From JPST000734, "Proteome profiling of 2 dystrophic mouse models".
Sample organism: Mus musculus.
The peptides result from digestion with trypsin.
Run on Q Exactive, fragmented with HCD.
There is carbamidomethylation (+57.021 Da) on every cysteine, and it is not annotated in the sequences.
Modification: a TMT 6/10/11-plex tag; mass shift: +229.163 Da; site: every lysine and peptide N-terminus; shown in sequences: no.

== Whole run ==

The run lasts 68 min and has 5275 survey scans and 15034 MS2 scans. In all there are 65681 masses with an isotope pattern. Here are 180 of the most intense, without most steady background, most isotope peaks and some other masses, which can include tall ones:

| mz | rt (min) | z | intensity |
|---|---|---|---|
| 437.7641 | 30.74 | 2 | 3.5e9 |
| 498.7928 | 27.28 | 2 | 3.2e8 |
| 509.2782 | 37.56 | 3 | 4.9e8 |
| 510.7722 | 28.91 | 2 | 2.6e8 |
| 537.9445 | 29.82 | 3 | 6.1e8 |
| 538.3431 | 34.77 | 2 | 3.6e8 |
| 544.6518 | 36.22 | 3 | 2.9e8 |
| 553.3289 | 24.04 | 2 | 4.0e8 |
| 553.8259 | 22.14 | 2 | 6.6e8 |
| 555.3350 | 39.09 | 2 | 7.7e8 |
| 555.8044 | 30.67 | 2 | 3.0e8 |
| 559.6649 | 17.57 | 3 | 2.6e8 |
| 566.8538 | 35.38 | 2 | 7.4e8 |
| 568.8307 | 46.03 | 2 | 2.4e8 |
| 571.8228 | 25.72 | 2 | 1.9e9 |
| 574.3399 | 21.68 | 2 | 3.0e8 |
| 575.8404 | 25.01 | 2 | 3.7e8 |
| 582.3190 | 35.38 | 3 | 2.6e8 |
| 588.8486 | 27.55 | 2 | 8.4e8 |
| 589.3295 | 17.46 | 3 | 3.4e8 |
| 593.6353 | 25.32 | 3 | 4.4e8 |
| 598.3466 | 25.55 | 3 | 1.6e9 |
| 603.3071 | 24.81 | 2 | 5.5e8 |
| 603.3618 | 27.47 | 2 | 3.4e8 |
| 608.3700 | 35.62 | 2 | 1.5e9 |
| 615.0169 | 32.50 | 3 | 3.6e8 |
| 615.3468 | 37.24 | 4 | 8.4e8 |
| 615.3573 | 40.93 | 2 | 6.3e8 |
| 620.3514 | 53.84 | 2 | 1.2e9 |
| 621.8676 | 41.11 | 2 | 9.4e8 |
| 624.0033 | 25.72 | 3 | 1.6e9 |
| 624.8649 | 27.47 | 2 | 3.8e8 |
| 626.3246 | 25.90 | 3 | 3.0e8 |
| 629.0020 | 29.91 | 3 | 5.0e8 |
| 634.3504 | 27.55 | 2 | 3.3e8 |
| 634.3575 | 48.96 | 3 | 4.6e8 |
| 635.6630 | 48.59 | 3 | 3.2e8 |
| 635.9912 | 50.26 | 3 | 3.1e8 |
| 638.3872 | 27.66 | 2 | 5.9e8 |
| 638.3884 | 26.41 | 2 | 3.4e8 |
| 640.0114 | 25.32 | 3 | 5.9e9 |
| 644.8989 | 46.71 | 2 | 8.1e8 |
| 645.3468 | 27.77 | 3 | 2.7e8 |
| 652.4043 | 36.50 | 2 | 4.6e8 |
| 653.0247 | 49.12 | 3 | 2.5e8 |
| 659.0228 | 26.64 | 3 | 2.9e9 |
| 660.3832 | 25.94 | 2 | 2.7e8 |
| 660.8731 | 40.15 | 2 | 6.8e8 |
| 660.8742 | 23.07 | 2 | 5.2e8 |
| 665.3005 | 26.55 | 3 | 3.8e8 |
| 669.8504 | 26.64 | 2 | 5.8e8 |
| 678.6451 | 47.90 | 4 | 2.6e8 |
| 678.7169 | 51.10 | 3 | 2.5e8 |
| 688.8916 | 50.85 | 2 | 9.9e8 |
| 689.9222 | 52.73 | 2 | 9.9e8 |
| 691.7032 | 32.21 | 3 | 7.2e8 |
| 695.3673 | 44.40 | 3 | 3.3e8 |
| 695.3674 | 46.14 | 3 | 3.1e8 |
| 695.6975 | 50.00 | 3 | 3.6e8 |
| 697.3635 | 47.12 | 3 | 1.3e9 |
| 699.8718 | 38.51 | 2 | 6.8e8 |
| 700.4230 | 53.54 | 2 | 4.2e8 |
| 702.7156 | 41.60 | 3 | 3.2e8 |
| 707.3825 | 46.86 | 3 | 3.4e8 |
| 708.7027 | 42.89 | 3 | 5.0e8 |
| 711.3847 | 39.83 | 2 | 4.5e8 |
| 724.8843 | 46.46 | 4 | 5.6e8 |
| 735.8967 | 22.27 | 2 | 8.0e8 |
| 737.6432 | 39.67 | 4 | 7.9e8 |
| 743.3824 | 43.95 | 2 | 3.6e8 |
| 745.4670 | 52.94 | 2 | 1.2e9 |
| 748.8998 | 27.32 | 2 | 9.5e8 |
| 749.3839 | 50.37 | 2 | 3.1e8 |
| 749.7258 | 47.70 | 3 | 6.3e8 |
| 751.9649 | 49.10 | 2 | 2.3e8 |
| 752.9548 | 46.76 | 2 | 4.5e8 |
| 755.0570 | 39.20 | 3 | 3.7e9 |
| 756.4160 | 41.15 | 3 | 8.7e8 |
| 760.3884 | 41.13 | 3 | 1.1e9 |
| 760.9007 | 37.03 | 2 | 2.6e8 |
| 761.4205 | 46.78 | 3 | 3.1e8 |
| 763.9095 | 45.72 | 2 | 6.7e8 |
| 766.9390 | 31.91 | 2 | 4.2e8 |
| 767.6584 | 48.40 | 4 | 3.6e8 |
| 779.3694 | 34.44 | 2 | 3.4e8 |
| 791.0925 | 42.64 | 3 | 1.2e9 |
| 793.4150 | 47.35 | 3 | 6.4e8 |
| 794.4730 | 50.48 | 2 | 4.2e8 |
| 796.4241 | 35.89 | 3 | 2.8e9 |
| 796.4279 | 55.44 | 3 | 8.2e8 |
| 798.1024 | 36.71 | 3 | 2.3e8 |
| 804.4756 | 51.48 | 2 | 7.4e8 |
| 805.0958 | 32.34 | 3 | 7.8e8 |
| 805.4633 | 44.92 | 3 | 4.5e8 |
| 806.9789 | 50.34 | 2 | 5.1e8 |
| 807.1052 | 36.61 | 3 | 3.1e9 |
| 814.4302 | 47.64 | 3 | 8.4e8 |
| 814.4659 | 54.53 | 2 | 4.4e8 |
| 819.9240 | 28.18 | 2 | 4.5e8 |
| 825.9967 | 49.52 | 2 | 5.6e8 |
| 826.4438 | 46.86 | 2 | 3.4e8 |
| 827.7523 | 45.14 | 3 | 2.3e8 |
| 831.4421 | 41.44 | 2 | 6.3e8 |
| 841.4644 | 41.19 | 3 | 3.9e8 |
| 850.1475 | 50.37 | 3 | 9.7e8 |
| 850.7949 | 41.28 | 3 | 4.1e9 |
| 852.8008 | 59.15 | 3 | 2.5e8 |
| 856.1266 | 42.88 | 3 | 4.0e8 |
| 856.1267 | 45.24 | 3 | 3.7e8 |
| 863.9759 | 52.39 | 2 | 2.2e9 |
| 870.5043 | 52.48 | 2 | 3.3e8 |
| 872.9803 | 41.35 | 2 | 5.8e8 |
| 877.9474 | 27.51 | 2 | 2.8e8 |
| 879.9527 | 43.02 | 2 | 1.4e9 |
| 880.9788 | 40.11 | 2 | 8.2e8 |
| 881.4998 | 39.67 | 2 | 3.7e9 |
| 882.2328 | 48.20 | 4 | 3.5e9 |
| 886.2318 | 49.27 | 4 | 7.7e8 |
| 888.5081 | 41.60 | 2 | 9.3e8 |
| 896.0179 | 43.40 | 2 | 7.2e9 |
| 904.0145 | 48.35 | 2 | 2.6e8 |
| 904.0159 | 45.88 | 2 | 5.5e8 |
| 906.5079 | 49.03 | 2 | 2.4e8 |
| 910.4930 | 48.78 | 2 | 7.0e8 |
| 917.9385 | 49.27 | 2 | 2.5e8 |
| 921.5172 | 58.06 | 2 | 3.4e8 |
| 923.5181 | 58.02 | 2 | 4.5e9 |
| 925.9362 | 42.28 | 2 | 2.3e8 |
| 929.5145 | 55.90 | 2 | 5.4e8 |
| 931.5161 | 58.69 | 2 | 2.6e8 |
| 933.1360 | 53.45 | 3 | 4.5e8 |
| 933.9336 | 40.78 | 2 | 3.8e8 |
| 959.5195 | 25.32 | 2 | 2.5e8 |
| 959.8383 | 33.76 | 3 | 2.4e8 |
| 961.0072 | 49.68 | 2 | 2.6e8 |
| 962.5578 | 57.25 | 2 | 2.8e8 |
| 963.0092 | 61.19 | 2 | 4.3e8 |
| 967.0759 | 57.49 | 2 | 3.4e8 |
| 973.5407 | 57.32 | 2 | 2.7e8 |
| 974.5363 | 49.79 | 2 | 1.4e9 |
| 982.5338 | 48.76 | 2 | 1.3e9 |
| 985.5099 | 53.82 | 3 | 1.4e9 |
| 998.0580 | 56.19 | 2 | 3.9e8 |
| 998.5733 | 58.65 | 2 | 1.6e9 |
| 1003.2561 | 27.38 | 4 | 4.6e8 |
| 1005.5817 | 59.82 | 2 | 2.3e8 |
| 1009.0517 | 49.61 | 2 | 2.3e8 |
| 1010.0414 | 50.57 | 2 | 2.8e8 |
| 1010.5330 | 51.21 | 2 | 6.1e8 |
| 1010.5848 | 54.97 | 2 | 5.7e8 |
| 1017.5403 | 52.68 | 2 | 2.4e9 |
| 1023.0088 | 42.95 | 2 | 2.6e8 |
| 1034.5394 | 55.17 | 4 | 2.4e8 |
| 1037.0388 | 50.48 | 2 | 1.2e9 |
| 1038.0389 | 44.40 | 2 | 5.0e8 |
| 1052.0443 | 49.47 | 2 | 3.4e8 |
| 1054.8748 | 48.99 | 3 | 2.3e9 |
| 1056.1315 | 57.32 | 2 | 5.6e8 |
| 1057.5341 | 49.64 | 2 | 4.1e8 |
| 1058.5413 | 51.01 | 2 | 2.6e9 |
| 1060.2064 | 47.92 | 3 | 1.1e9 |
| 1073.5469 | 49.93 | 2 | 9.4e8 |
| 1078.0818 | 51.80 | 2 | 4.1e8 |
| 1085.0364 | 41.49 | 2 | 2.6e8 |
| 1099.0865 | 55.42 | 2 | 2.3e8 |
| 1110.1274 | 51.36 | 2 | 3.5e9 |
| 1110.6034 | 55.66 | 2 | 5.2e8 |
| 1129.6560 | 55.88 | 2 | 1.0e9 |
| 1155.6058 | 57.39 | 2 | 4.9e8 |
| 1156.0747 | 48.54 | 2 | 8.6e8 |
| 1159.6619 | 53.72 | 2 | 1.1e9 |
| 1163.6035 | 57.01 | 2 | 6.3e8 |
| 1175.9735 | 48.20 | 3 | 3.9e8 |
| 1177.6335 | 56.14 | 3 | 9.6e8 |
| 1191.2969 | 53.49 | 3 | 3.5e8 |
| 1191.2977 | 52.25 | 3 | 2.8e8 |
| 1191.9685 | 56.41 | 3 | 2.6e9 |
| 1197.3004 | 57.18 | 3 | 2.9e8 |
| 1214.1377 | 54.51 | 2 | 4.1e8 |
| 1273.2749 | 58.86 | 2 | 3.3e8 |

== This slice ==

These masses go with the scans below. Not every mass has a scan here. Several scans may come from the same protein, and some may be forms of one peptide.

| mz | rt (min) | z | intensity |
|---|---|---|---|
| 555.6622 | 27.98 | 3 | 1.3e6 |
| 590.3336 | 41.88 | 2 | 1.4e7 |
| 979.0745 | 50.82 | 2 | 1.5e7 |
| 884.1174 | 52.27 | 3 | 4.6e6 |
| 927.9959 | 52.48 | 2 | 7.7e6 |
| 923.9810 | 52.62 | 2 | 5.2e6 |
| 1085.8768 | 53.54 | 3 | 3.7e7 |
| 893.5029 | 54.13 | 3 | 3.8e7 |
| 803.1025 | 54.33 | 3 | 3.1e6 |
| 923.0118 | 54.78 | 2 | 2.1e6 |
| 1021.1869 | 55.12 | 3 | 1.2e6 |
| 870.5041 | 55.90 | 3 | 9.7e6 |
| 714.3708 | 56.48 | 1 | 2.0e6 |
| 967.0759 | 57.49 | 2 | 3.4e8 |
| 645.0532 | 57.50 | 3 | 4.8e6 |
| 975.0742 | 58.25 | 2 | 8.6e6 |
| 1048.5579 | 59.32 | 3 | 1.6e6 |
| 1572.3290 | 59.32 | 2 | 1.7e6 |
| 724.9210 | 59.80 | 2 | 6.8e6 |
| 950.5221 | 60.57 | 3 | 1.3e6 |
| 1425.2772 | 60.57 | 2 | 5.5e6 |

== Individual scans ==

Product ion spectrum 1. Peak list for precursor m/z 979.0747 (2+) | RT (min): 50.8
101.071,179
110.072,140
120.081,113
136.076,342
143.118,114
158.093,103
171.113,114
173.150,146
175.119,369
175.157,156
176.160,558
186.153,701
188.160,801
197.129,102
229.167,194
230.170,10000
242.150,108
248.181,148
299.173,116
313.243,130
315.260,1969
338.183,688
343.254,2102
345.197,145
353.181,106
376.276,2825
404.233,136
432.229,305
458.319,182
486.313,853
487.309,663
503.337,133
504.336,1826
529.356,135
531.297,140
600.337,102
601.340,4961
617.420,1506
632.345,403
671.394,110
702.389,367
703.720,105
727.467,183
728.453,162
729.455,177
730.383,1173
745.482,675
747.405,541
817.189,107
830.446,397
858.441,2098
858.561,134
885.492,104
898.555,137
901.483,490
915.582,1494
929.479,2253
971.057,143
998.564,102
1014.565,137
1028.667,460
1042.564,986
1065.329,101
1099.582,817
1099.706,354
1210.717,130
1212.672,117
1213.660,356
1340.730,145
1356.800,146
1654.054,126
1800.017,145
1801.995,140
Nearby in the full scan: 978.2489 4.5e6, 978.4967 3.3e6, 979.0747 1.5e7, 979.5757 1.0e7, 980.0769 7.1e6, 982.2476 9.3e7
Assignments:
376.276 → y1 +K
504.336 → y2 +Q
617.420 → y3 +L
745.482 → y4 +Q
858.561 → y5 +I
915.582 → y6 +G
1028.667 → y7 +I
1099.706 → y8 +A
1356.800 → y10 +EQ
343.254 → b1 +I
486.313 → b2 +E(me)
601.340 → b3 +D
730.383 → b4 +E
858.441 → b5 +Q
929.479 → b6 +A
1042.564 → b7 +I
1099.582 → b8 +G
1212.672 → b9 +I
1340.730 → b10 +Q
487.309 → y2-NH3
727.467 → y4-H2O
728.453 → y4-NH3
898.555 → y6-NH3
315.260 → a1
458.319 → a2
702.389 → a4
830.446 → a5
901.483 → a6
1014.565 → a7
143.118 → internal IG-CO
171.113 → internal IG
242.150 → internal IQ
299.173 → internal GIQ
101.071 → imm(Q)
230.170 → cleaved tag
ID: IE(me)DEQAIGIQLQK
Estimated probability: 90%
Lower-ranked matches: -
Protein: Myosin-2 (Myh2, G3UW82)

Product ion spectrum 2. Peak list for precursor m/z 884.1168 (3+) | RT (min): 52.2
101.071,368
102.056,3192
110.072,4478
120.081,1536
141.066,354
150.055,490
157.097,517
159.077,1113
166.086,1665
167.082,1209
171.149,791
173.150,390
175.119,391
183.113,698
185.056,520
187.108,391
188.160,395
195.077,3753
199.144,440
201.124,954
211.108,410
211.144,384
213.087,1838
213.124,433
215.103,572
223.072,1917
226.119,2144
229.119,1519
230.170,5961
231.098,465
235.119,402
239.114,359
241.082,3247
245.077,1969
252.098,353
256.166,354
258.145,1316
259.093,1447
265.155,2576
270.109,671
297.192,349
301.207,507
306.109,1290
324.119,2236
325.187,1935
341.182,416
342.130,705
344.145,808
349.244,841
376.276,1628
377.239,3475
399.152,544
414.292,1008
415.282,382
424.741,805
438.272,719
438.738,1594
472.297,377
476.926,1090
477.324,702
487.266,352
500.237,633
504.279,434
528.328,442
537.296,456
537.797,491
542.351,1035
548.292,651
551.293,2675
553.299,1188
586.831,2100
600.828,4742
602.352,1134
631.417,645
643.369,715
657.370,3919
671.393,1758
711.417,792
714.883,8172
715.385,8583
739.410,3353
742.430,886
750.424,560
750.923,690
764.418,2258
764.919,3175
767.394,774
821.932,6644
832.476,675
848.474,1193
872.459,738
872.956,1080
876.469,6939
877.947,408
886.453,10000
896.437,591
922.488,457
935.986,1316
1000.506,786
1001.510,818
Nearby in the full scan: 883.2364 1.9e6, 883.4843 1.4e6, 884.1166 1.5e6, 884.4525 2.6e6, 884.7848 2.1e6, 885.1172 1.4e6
Assignments:
166.086 → y1 +F
265.155 → y2 +V
377.239 → b1 +F
602.352 → b3 +PQ
739.410 → b4 +H
876.469 → b5 +H
438.738 → b5++
487.266 → b6++ +P
551.293 → b7++ +Q
600.828 → b8++ +V
657.370 → b9++ +I
714.883 → b10++ +D
764.418 → b11++ +V
821.932 → b12++ +D
886.453 → b13++ +E
935.986 → b14++ +V
1000.506 → b15++ +E
504.279 → y5-H2O
877.947 → b13-NH3++
349.244 → a1
711.417 → a4
848.474 → a5
141.066 → internal TG-H2O
157.097 → internal GV
159.077 → internal TG
171.149 → internal VV-CO
187.108 → internal DV-CO
199.144 → internal VV
201.124 → internal ID-CO
213.087 → internal ET-H2O
215.103 → internal DV
226.119 → internal PQ
229.119 → internal ID
231.098 → internal ET
235.119 → internal HP
241.082 → internal EE-H2O
245.077 → internal DE
256.166 → internal GVV
258.145 → internal TGV
259.093 → internal EE
325.187 → internal PQV
344.145 → internal VDE
438.272 → internal PQVI
500.237 → internal PQHH
553.299 → internal PQVID
101.071 → imm(Q)
102.056 → imm(E)
110.072 → imm(H)
120.081 → imm(F)
230.170 → cleaved tag
715.385 → b10++ isotope
764.919 → b11++ isotope
ID: FPQHHPQVIDVDEVEETGVVF
Estimated probability: 99%
Lower-ranked matches: -
Protein: Nidogen-1 (Nid1, P10493)

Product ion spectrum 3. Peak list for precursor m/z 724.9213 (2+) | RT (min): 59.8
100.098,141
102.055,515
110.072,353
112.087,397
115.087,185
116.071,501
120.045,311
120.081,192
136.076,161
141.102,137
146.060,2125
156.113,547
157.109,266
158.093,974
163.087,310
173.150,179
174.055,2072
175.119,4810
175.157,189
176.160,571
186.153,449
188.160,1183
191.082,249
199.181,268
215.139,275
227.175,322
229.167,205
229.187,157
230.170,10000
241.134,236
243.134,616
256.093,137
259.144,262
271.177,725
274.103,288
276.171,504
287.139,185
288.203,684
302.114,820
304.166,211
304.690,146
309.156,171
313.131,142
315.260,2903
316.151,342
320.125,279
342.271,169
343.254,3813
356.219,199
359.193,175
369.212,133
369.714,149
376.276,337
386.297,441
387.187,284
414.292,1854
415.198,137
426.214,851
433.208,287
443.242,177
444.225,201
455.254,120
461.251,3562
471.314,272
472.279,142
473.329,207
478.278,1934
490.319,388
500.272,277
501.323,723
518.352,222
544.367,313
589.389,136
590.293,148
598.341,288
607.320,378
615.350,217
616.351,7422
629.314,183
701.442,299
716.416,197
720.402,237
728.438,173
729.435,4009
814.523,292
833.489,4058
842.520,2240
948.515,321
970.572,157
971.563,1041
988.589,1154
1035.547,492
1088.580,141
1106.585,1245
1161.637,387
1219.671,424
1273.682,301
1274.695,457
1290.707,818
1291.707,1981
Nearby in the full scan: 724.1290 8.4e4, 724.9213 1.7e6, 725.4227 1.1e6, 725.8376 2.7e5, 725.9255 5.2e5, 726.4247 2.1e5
Assignments:
175.119 → y1 +R
288.203 → y2 +I
478.278 → y3 +W(kyn)
607.320 → y4 +E
720.402 → y5 +L
833.489 → y6 +L
948.515 → y7 +D
1035.547 → y8 +S
1106.585 → y9 +A
343.254 → b1 +L
414.292 → b2 +A
501.323 → b3 +S
616.351 → b4 +D
729.435 → b5 +L
842.520 → b6 +L
971.563 → b7 +E
1161.637 → b8 +W(kyn)
157.109 → y1-H2O
158.093 → y1-NH3
271.177 → y2-NH3
461.251 → y3-NH3
590.293 → y4-NH3
1088.580 → y9-H2O
598.341 → b4-H2O
315.260 → a1
386.297 → a2
473.329 → a3
701.442 → a5
814.523 → a6
199.181 → internal LL-CO
215.139 → internal LE-CO
227.175 → internal LL
243.134 → internal LE
256.093 → internal ASD-H2O
274.103 → internal ASD
276.171 → internal W(kyn)I-CO
302.114 → internal EW(kyn)-H2O
304.166 → internal W(kyn)I
316.151 → internal SDL
320.125 → internal EW(kyn)
356.219 → internal LLE
387.187 → internal ASDL
415.198 → internal LEW(kyn)-H2O
433.208 → internal LEW(kyn)
102.055 → imm(E)
112.087 → imm(R-NH3)
230.170 → cleaved tag
ID: LASDLLEW(kyn)IR
Estimated probability: 90%
Lower-ranked matches: -
Protein: Alpha-actinin-4 (Actn4, P57780) (or a close relative)

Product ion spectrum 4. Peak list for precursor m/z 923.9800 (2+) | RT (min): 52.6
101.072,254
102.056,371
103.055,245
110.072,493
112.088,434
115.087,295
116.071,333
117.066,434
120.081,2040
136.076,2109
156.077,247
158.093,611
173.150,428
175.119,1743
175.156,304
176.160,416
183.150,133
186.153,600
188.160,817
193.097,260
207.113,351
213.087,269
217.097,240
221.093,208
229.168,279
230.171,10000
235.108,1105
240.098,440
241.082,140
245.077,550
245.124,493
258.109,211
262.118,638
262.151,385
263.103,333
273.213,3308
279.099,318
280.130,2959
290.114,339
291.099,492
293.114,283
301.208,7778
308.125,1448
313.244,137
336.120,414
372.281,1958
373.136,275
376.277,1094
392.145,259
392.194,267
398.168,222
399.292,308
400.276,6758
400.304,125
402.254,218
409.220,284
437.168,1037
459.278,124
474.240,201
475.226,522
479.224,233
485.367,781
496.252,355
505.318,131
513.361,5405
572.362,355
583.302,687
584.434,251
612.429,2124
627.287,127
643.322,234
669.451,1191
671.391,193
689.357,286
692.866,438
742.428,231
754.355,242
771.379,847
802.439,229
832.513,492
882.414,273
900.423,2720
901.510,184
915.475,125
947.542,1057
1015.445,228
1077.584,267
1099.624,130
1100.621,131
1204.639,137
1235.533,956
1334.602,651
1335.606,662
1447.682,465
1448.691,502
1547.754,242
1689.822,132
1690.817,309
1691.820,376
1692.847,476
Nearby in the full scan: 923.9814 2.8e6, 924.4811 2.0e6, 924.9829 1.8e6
Assignments:
175.119 → y1 +R
262.151 → y2 +S
409.220 → y3 +F
496.252 → y4 +S
643.322 → y5 +F
771.379 → y6 +Q
900.423 → y7 +E
1015.445 → y8 +D
1235.533 → y10 +GY
1334.602 → y11 +V
1447.682 → y12 +L
301.208 → b1 +A
400.276 → b2 +V
513.361 → b3 +L
612.429 → b4 +V
669.451 → b5 +G
832.513 → b6 +Y
947.542 → b7 +D
1204.639 → b9 +EQ
158.093 → y1-NH3
245.124 → y2-NH3
392.194 → y3-NH3
479.224 → y4-NH3
754.355 → y6-NH3
882.414 → y7-H2O
273.213 → a1
372.281 → a2
485.367 → a3
584.434 → a4
915.475 → parent-NH3++
193.097 → internal GY-CO
207.113 → internal FS-CO
217.097 → internal FS-H2O
221.093 → internal GY
235.108 → internal FS
240.098 → internal EQ-H2O
245.077 → internal DE
258.109 → internal EQ
279.099 → internal YD
336.120 → internal GYD
373.136 → internal DEQ
101.072 → imm(Q)
102.056 → imm(E)
112.088 → imm(R-NH3)
120.081 → imm(F)
136.076 → imm(Y)
230.171 → cleaved tag
1335.606 → y11 isotope
1448.691 → y12 isotope
ID: AVLVGYDEQFSFSR
Estimated probability: 99%
Lower-ranked matches: -
Protein: Chronophin (Pdxp, P60487)

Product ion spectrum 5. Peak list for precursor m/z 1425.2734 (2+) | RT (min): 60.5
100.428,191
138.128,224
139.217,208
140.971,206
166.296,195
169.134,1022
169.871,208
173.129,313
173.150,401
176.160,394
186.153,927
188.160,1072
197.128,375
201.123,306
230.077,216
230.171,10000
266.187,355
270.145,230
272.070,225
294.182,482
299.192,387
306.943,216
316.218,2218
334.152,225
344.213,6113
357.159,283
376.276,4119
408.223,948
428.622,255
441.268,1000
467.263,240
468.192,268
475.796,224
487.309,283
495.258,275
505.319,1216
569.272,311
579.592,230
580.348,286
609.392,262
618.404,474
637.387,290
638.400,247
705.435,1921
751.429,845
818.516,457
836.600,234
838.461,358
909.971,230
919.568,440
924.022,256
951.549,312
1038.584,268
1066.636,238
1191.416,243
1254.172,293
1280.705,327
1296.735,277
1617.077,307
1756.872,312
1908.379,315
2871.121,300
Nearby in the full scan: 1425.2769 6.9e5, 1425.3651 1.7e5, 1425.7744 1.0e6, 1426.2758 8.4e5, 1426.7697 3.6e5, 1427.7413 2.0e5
Assignments:
376.276 → y1 +K
505.319 → y2 +E
618.404 → y3 +L
705.435 → y4 +S
818.516 → y5 +I
919.568 → y6 +T
1066.636 → y7 +F
1296.735 → y9 +TE
344.213 → b1 +N
441.268 → b2 +P
637.387 → b4 +PV
751.429 → b5 +N
838.461 → b6 +S
951.549 → b7 +L
1038.584 → b8 +S
1280.705 → b10 +LE
487.309 → y2-H2O
316.218 → a1
609.392 → a4
169.134 → internal PV-CO
173.129 → internal SL-CO
197.128 → internal PV
201.123 → internal SL
294.182 → internal PPV
408.223 → internal PPVN
495.258 → internal PPVNS
230.171 → cleaved tag
ID: NPPVNSLSLECLTEFTISLEK
Estimated probability: 99%
Lower-ranked matches: -
Protein: Enoyl-CoA delta isomerase 1, mitochondrial (Eci1, P42125)

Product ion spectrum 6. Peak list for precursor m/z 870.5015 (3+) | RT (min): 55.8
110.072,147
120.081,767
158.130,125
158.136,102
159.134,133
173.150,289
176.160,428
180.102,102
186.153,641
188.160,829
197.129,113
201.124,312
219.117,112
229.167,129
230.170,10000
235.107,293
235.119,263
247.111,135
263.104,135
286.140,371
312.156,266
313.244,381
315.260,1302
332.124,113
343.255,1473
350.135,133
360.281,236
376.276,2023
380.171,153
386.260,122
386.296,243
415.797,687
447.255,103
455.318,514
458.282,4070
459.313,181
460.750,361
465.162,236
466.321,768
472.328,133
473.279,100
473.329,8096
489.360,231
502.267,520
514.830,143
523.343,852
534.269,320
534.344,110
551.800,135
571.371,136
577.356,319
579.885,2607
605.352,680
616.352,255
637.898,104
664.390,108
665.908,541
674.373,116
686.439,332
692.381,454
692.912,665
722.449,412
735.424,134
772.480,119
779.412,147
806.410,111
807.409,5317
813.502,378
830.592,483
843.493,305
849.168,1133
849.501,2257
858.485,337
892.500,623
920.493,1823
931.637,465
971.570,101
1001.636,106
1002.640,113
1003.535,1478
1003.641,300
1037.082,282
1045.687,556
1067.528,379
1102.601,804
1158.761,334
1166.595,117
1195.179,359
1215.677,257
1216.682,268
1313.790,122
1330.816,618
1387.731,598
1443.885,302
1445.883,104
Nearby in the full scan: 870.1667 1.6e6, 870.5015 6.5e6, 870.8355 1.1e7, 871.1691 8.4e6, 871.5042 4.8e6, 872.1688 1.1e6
Assignments:
376.276 → y1 +K
473.329 → y2 +P
830.592 → y3 +K
415.797 → y3++
931.637 → y4 +T
466.321 → y4++
1045.687 → y5 +N
523.343 → y5++
1158.761 → y6 +I
579.885 → y6++
1330.816 → y8 +GD
665.908 → y8++
1443.885 → y9 +L
722.449 → y9++
343.255 → b1 +I
458.282 → b2 +D
605.352 → b3 +F
692.381 → b4 +S
807.409 → b5 +D
920.493 → b6 +I
1067.528 → b7 +M(ox)
1166.595 → b8 +V
455.318 → y2-H2O
514.830 → y5-NH3++
571.371 → y6-NH3++
1313.790 → y8-NH3
674.373 → b4-H2O
1003.535 → b7-CH4SO
1102.601 → b8-CH4SO
1215.677 → b9-CH4SO
1387.731 → b11-CH4SO
315.260 → a1
577.356 → a3
664.390 → a4
779.412 → a5
892.500 → a6
849.168 → parent-CH4SO+++
219.117 → internal M(ox)V-CO
235.107 → internal FS
247.111 → internal M(ox)V
263.104 → internal DF
286.140 → internal LGD
332.124 → internal DFS-H2O
350.135 → internal DFS
459.313 → internal TK
465.162 → internal DFSD
473.279 → internal IM(ox)VL
686.439 → internal INTK
120.081 → imm(F)
230.170 → cleaved tag
849.501 → parent-CH4SO+++ isotope
1216.682 → b9-CH4SO isotope
ID: IDFSDIM(ox)VLGDINTKPK
Estimated probability: 99%
Lower-ranked matches: -
Protein: Solute carrier family 12 member 2 (Slc12a2, P55012)

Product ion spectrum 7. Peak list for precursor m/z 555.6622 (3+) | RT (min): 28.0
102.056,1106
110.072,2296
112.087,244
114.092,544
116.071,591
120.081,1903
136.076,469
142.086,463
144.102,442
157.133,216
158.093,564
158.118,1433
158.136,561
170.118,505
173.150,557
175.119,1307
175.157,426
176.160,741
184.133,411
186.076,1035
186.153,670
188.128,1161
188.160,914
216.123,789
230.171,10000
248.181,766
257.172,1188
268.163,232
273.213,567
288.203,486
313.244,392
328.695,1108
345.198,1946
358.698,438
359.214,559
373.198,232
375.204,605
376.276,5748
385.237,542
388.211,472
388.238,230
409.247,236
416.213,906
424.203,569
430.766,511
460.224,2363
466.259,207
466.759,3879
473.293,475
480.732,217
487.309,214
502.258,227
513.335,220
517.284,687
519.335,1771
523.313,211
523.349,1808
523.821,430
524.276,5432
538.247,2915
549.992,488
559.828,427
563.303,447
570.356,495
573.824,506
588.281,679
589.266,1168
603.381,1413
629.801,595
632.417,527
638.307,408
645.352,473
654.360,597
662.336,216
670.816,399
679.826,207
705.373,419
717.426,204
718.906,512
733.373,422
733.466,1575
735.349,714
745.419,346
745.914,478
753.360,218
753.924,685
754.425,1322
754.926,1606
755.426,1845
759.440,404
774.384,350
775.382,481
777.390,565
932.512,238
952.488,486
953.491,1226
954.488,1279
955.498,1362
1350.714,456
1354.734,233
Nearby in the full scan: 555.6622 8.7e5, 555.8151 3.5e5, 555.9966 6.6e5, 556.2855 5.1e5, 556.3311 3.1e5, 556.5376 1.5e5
Assignments:
376.276 → y1 +K
519.335 → y2 +E(me)
632.417 → y3 +I
733.466 → y4 +T
603.381 → y6++ +KD
345.198 → b1 +D
460.224 → b2 +D
409.247 → b3++ +K
932.512 → b4 +D
466.759 → b4++
517.284 → b5++ +T
573.824 → b6++ +I
645.352 → b7++ +E(me)
549.992 → parent-NH3+++
230.171 → cleaved tag
ID: DDKDTIE(me)K
Estimated probability: 90%
Lower-ranked matches: -
Protein: Ras-related C3 botulinum toxin substrate 1 (Rac1, P63001) (or a close relative)

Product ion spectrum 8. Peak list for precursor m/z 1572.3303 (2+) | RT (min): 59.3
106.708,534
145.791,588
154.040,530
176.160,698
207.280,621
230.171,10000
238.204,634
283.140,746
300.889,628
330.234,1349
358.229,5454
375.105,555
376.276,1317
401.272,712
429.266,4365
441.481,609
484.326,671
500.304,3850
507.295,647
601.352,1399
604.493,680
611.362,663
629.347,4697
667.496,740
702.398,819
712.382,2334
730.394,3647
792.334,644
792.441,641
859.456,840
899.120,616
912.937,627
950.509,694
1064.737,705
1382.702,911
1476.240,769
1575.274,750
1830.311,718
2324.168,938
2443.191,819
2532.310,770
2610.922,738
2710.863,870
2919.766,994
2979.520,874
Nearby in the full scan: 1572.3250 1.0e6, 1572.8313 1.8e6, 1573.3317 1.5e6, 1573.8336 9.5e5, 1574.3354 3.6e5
Assignments:
376.276 → y1 +K
792.441 → y5
950.509 → y7 +GT
1382.702 → y11
358.229 → b1 +Q
429.266 → b2 +A
500.304 → b3 +A
629.347 → b4 +E
730.394 → b5 +T
712.382 → b5-H2O
859.456 → b6-H2O
330.234 → a1
401.272 → a2
601.352 → a4
702.398 → a5
283.140 → internal PAN
230.171 → cleaved tag
ID: QAAETFPANIQVVYDGLFGTNTNSK
Estimated probability: 90%
Lower-ranked matches: -
Protein: Proteasome adapter and scaffold protein ECM29 (Ecpas, Q6PDI5)

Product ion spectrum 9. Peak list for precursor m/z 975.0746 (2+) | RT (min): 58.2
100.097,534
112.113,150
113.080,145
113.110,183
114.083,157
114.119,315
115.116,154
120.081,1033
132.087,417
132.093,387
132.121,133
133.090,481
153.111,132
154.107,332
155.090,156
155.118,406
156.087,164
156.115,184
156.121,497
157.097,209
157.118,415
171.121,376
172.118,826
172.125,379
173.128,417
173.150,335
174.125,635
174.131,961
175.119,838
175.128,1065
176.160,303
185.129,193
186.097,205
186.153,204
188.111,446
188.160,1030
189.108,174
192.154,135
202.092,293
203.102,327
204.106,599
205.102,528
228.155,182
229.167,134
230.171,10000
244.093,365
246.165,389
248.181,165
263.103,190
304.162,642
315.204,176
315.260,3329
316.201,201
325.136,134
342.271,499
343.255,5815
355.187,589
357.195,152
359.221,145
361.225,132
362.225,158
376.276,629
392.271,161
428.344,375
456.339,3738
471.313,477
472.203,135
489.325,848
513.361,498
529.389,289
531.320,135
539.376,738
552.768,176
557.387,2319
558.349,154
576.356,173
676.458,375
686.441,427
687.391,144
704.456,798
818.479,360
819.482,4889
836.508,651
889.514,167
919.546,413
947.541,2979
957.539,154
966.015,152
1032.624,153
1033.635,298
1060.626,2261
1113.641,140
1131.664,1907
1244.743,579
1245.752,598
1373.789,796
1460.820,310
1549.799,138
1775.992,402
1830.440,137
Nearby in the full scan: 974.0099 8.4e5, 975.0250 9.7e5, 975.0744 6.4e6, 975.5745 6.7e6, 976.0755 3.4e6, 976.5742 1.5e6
Assignments:
376.276 → y1 +K
489.325 → y2 +P(ox)
576.356 → y3 +S
818.479 → y5 +LE
889.514 → y6 +A
343.255 → b1 +I
456.339 → b2 +L
557.387 → b3 +T
704.456 → b4 +F
819.482 → b5 +D
947.541 → b6 +Q
1060.626 → b7 +L
1131.664 → b8 +A
1244.743 → b9 +L
1373.789 → b10 +E
1460.820 → b11 +S
471.313 → y2-H2O
558.349 → y3-H2O
687.391 → y4-H2O
539.376 → b3-H2O
686.441 → b4-H2O
315.260 → a1
428.344 → a2
529.389 → a3
676.458 → a4
919.546 → a6
1032.624 → a7
185.129 → internal LA
244.093 → internal DQ
263.103 → internal FD
120.081 → imm(F)
230.171 → cleaved tag
1245.752 → b9 isotope
ID: ILTFDQLALESP(ox)K
Estimated probability: 90%
Lower-ranked matches: -
Protein: Large ribosomal subunit protein eL18 (Rpl18, P35980)

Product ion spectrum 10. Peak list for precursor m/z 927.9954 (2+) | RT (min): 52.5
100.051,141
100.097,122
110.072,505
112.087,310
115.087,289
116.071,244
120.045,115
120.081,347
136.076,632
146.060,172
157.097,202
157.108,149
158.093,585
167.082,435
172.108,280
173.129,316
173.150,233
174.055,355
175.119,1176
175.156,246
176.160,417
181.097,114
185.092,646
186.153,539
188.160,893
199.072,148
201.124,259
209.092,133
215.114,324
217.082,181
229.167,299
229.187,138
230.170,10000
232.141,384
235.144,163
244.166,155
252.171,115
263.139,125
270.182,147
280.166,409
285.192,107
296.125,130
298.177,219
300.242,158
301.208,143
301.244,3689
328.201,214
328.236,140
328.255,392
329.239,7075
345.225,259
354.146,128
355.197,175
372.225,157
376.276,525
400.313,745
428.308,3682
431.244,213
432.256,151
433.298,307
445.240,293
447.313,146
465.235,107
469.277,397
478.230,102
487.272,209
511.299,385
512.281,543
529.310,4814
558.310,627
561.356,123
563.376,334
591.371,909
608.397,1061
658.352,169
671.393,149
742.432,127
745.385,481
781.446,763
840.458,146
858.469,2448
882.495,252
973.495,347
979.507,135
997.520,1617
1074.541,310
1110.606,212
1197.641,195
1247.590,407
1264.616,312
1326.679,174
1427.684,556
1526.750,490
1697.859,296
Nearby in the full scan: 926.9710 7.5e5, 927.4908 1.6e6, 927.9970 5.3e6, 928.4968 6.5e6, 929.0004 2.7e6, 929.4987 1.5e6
Assignments:
175.119 → y1 +R
232.141 → y2 +G
345.225 → y3 +I
432.256 → y4 +S
529.310 → y5 +P
658.352 → y6 +E
745.385 → y7 +S
858.469 → y8 +I
973.495 → y9 +D
1074.541 → y10 +T
1264.616 → y11 +W(kyn)
1427.684 → y12 +Y
1526.750 → y13 +V
329.239 → b1 +V
428.308 → b2 +V
591.371 → b3 +Y
781.446 → b4 +W(kyn)
882.495 → b5 +T
997.520 → b6 +D
1110.606 → b7 +I
1197.641 → b8 +S
1326.679 → b9 +E
157.108 → y1-H2O
158.093 → y1-NH3
215.114 → y2-NH3
328.201 → y3-NH3
511.299 → y5-H2O
512.281 → y5-NH3
840.458 → y8-H2O
1247.590 → y11-NH3
979.507 → b6-H2O
301.244 → a1
400.313 → a2
563.376 → a3
157.097 → internal PS-CO
167.082 → internal PS-H2O
173.129 → internal IS-CO
185.092 → internal PS
199.072 → internal TD-H2O
201.124 → internal IS
217.082 → internal TD
235.144 → internal VY-CO
263.139 → internal VY
280.166 → internal PSI-H2O
298.177 → internal PSI
354.146 → internal YW(kyn)
355.197 → internal PSIG
112.087 → imm(R-NH3)
136.076 → imm(Y)
230.170 → cleaved tag
ID: VVYW(kyn)TDISEPSIGR
Estimated probability: 90%
Lower-ranked matches: -
Protein: Nidogen-1 (Nid1, P10493)

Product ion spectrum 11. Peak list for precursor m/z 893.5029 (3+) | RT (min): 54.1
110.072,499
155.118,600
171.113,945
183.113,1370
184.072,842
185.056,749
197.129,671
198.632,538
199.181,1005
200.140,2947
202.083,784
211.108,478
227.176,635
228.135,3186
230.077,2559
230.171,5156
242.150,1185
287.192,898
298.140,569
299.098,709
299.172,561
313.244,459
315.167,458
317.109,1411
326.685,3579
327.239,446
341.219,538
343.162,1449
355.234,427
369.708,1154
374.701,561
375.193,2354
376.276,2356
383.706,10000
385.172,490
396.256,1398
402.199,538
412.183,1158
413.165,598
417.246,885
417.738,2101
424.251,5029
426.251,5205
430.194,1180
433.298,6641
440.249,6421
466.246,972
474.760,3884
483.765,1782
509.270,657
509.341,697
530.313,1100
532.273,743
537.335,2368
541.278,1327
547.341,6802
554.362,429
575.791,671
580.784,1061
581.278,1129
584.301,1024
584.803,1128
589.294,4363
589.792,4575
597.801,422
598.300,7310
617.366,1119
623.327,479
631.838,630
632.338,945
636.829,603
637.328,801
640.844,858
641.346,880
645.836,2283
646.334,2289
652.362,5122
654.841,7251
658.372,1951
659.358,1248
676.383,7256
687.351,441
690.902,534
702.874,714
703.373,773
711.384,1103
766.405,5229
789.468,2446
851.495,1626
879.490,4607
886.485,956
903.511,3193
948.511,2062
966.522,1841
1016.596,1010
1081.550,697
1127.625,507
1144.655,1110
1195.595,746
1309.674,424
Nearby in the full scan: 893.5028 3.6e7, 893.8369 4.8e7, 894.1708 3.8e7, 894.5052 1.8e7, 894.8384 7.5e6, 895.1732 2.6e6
Assignments:
376.276 → y1 +K
433.298 → y2 +G
547.341 → y3 +N
676.383 → y4 +E
789.468 → y5 +I
903.511 → y6 +N
1016.596 → y7 +I
1144.655 → y9 +GA
287.192 → b1 +G
424.251 → b2 +H
537.335 → b3 +L
652.362 → b4 +D
326.685 → b4++
766.405 → b5 +N
383.706 → b5++
879.490 → b6 +I
440.249 → b6++
966.522 → b7 +S
483.765 → b7++
1081.550 → b8 +N(deam)
541.278 → b8++
1195.595 → b9 +N
598.300 → b9++
654.841 → b10++ +L
711.384 → b11++ +L
530.313 → y3-NH3
658.372 → y4-H2O
659.358 → y4-NH3
886.485 → y6-NH3
1127.625 → y9-NH3
374.701 → b5-H2O++
375.193 → b5-NH3++
948.511 → b7-H2O
474.760 → b7-H2O++
532.273 → b8-H2O++
589.294 → b9-H2O++
589.792 → b9-NH3++
645.836 → b10-H2O++
646.334 → b10-NH3++
702.874 → b11-NH3++
396.256 → a2
509.341 → a3
851.495 → a6
171.113 → internal IG
199.181 → internal LL-CO
200.140 → internal NI-CO
202.083 → internal DN-CO
227.176 → internal LL
228.135 → internal NI
230.077 → internal DN
242.150 → internal IGA
299.098 → internal SN(deam)N-H2O
299.172 → internal AIN
315.167 → internal NIS
317.109 → internal SN(deam)N
341.219 → internal NLL
343.162 → internal LDN
355.234 → internal LIGA
430.194 → internal DNIS
110.072 → imm(H)
230.171 → cleaved tag
703.373 → b11-NH3++ isotope
ID: GHLDNISN(deam)NLLIGAINIENGK
Estimated probability: 98%
Lower-ranked matches: -
Protein: Aconitate hydratase, mitochondrial (Aco2, Q99KI0)

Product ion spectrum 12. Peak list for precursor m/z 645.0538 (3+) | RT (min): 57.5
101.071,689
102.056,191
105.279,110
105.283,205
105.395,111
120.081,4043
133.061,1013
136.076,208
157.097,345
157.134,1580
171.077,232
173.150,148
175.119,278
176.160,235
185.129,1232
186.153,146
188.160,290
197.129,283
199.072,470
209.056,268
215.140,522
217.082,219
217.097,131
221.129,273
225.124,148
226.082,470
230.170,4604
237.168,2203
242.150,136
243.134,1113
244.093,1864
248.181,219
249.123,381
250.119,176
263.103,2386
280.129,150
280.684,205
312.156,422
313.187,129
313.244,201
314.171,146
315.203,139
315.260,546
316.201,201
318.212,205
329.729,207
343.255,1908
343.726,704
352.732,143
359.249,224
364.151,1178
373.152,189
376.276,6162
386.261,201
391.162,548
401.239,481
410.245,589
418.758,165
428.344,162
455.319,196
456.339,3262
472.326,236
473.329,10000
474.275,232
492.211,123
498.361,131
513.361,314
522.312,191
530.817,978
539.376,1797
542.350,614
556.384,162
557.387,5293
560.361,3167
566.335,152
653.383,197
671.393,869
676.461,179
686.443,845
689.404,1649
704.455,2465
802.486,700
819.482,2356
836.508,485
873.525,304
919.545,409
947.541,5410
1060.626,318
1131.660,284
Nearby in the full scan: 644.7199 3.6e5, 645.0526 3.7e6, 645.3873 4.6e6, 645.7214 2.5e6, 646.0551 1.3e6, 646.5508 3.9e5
Relative to scan 9, this peptide measures about 16.00 Da lighter. Recurring here: that scan's b2, b3, b4, b5, b6, b7, b8 and y1. Moved by the same mass: scan 9's y2 to 473.329, y3 to 560.361, y5 to 802.486, y6 to 873.525.
Assignments:
376.276 → y1 +K
473.329 → y2 +P
237.168 → y2++
560.361 → y3 +S
280.684 → y3++
689.404 → y4 +E
802.486 → y5 +L
873.525 → y6 +A
343.255 → b1 +I
456.339 → b2 +L
557.387 → b3 +T
704.455 → b4 +F
819.482 → b5 +D
947.541 → b6 +Q
1060.626 → b7 +L
1131.660 → b8 +A
359.249 → y1-NH3
455.319 → y2-H2O
542.350 → y3-H2O
671.393 → y4-H2O
539.376 → b3-H2O
686.443 → b4-H2O
315.260 → a1
428.344 → a2
676.461 → a4
919.545 → a6
157.134 → internal LA-CO
185.129 → internal LA
197.129 → internal LT-H2O
199.072 → internal ES-H2O
215.140 → internal LT
217.082 → internal ES
221.129 → internal TF-CO
225.124 → internal LE-H2O
242.150 → internal QL
243.134 → internal LE
244.093 → internal DQ
249.123 → internal TF
263.103 → internal FD
313.187 → internal QLA
314.171 → internal ALE
364.151 → internal TFD
391.162 → internal FDQ
492.211 → internal TFDQ
101.071 → imm(Q)
102.056 → imm(E)
120.081 → imm(F)
230.170 → cleaved tag
ID: ILTFDQLALESPK
Estimated probability: 99%
Lower-ranked matches: -
Protein: Large ribosomal subunit protein eL18 (Rpl18, P35980)

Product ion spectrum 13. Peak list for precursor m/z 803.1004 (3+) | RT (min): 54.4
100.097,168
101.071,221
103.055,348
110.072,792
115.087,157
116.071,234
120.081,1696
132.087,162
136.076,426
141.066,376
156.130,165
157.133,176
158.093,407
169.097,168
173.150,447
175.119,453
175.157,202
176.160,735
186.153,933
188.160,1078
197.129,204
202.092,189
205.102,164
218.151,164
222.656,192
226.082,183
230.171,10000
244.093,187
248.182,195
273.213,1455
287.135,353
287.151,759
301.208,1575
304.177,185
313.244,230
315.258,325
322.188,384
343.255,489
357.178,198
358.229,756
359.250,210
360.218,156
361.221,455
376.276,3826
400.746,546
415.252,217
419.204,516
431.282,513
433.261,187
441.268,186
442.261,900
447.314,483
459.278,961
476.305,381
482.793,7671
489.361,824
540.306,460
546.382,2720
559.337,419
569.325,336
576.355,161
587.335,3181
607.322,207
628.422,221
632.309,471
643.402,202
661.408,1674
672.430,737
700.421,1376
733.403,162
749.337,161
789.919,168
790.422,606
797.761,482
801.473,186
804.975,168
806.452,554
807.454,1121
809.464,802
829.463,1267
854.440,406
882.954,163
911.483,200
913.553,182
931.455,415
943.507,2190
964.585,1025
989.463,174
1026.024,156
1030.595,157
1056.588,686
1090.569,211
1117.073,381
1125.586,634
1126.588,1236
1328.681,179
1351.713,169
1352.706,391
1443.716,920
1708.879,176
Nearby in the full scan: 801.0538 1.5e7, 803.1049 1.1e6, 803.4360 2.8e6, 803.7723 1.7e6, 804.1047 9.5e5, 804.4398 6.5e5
Assignments: -
ID: unassigned

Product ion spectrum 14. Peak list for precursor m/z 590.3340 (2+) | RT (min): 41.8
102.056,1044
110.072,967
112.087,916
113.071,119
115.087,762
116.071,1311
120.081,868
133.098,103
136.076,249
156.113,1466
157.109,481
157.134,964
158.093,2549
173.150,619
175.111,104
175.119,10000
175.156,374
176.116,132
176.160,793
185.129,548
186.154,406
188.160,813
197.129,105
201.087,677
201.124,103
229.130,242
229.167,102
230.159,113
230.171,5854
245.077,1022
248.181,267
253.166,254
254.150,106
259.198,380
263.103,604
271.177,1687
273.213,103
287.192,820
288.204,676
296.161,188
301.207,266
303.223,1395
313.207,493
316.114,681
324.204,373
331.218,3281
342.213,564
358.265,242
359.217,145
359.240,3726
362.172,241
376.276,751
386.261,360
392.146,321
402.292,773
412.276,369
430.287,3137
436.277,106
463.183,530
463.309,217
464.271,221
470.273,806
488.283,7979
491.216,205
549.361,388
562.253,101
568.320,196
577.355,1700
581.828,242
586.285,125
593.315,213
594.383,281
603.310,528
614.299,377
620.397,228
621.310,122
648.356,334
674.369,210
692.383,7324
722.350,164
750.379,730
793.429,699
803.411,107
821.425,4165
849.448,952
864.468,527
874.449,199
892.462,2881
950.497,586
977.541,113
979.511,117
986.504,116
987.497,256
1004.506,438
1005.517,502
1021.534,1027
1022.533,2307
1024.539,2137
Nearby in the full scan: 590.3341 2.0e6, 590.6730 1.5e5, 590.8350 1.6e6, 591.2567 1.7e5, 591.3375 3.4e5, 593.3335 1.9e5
Assignments:
175.119 → y1 +R
288.204 → y2 +I
359.240 → y3 +A
488.283 → y4 +E
603.310 → y5 +D
750.379 → y6 +F
849.448 → y7 +V
331.218 → b1 +T
430.287 → b2 +V
577.355 → b3 +F
692.383 → b4 +D
821.425 → b5 +E
892.462 → b6 +A
157.109 → y1-H2O
158.093 → y1-NH3
271.177 → y2-NH3
342.213 → y3-NH3
470.273 → y4-H2O
586.285 → y5-NH3
412.276 → b2-H2O
674.369 → b4-H2O
803.411 → b5-H2O
874.449 → b6-H2O
303.223 → a1
402.292 → a2
549.361 → a3
793.429 → a5
864.468 → a6
157.134 → internal AI-CO
185.129 → internal AI
201.087 → internal EA
245.077 → internal DE
263.103 → internal FD
316.114 → internal DEA
362.172 → internal VFD
392.146 → internal FDE
463.183 → internal FDEA
491.216 → internal VFDE
102.056 → imm(E)
112.087 → imm(R-NH3)
120.081 → imm(F)
230.171 → cleaved tag
ID: TVFDEAIR
Estimated probability: 99%
Lower-ranked matches: -
Protein: Ras-related C3 botulinum toxin substrate 1 (Rac1, P63001) (or a close relative)

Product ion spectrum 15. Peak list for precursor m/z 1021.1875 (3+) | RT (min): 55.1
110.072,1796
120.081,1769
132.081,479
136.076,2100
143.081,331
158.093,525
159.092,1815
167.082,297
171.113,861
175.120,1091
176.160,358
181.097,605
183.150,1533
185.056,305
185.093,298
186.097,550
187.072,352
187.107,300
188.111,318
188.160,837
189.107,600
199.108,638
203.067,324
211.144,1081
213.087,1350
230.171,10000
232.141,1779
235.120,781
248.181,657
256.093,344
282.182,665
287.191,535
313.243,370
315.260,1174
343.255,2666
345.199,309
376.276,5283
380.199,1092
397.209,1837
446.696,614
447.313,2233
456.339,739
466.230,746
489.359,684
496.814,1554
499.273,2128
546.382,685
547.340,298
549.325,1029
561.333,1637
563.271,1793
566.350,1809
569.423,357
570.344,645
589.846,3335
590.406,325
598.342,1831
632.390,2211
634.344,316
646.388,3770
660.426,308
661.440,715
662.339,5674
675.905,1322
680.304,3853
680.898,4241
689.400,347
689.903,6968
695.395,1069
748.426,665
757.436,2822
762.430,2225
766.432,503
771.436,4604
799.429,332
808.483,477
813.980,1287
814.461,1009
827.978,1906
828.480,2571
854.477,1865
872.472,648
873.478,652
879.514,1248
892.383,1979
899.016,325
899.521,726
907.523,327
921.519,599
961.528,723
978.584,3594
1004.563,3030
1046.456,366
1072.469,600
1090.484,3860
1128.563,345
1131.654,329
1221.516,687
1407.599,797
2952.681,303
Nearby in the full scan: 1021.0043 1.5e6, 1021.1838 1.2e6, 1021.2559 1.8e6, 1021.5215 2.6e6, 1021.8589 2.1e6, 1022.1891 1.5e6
Assignments:
175.120 → y1 +R
232.141 → y2 +G
181.097 → y3++ +E
680.304 → y6 +MST
892.383 → y8 +PD
446.696 → y8++
1090.484 → y10 +PT
1221.516 → y11 +M
1407.599 → y12 +W
343.255 → b1 +L
496.814 → b4++ +YKE
561.333 → b5++ +E
589.846 → b6++ +G
646.388 → b7++ +L
689.903 → b8++ +S
771.436 → b9++ +Y
827.978 → b10++ +I
158.093 → y1-NH3
1072.469 → y10-H2O
680.898 → b8-H2O++
762.430 → b9-H2O++
315.260 → a1
136.076 → imm(Y)
159.092 → imm(W)
230.171 → cleaved tag
828.480 → b10++ isotope
ID: LYKEEGLSYIWMPTPDMSTEGR
Estimated probability: 99%
Lower-ranked matches: -
Protein: Laforin (Epm2a, Q9WUA5)

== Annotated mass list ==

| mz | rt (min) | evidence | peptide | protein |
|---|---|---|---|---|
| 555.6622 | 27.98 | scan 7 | DDKDTIE(me)K | Rac1 (or a close relative) |
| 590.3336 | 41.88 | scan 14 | TVFDEAIR | Rac1 (or a close relative) |
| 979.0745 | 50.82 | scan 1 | IE(me)DEQAIGIQLQK | Myh2 |
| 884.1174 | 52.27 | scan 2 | FPQHHPQVIDVDEVEETGVVF | Nid1 |
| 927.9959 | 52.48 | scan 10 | VVYW(kyn)TDISEPSIGR | Nid1 |
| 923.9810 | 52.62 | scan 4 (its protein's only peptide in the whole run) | AVLVGYDEQFSFSR | Pdxp (rests on one peptide) |
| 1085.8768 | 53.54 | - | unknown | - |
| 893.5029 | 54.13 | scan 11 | GHLDNISN(deam)NLLIGAINIENGK | Aco2 |
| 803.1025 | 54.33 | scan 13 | unknown | - |
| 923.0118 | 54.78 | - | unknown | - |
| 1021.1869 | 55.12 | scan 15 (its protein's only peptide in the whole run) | LYKEEGLSYIWMPTPDMSTEGR | Epm2a (rests on one peptide) |
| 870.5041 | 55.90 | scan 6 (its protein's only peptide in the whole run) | IDFSDIM(ox)VLGDINTKPK | Slc12a2 (rests on one peptide) |
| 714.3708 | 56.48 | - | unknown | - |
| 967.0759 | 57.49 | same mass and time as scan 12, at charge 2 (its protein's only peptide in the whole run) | ILTFDQLALESPK | Rpl18 (rests on one peptide) |
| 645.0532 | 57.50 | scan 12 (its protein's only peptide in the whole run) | ILTFDQLALESPK | Rpl18 (rests on one peptide) |
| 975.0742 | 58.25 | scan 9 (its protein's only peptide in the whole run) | ILTFDQLALESP(ox)K | Rpl18 (rests on one peptide) |
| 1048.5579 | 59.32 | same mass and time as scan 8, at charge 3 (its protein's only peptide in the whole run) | QAAETFPANIQVVYDGLFGTNTNSK | Ecpas (rests on one peptide) |
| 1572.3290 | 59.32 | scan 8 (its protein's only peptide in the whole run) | QAAETFPANIQVVYDGLFGTNTNSK | Ecpas (rests on one peptide) |
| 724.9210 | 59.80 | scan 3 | LASDLLEW(kyn)IR | Actn4 (or a close relative) |
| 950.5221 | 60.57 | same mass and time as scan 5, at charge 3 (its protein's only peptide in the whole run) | NPPVNSLSLECLTEFTISLEK | Eci1 (rests on one peptide) |
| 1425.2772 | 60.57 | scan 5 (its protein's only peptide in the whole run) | NPPVNSLSLECLTEFTISLEK | Eci1 (rests on one peptide) |

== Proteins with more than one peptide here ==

- Scans 2 and 10: 2 peptides of Nidogen-1 (Nid1, P10493). These scans cover residues 358-378 and 989-1002 of its 1245 residues.
- Scans 7 and 14: 2 peptides of Ras-related C3 botulinum toxin substrate 1 (Rac1, P63001). These scans cover residues 121-128 and 167-174 of its 192 residues. Each could also come from a close relative.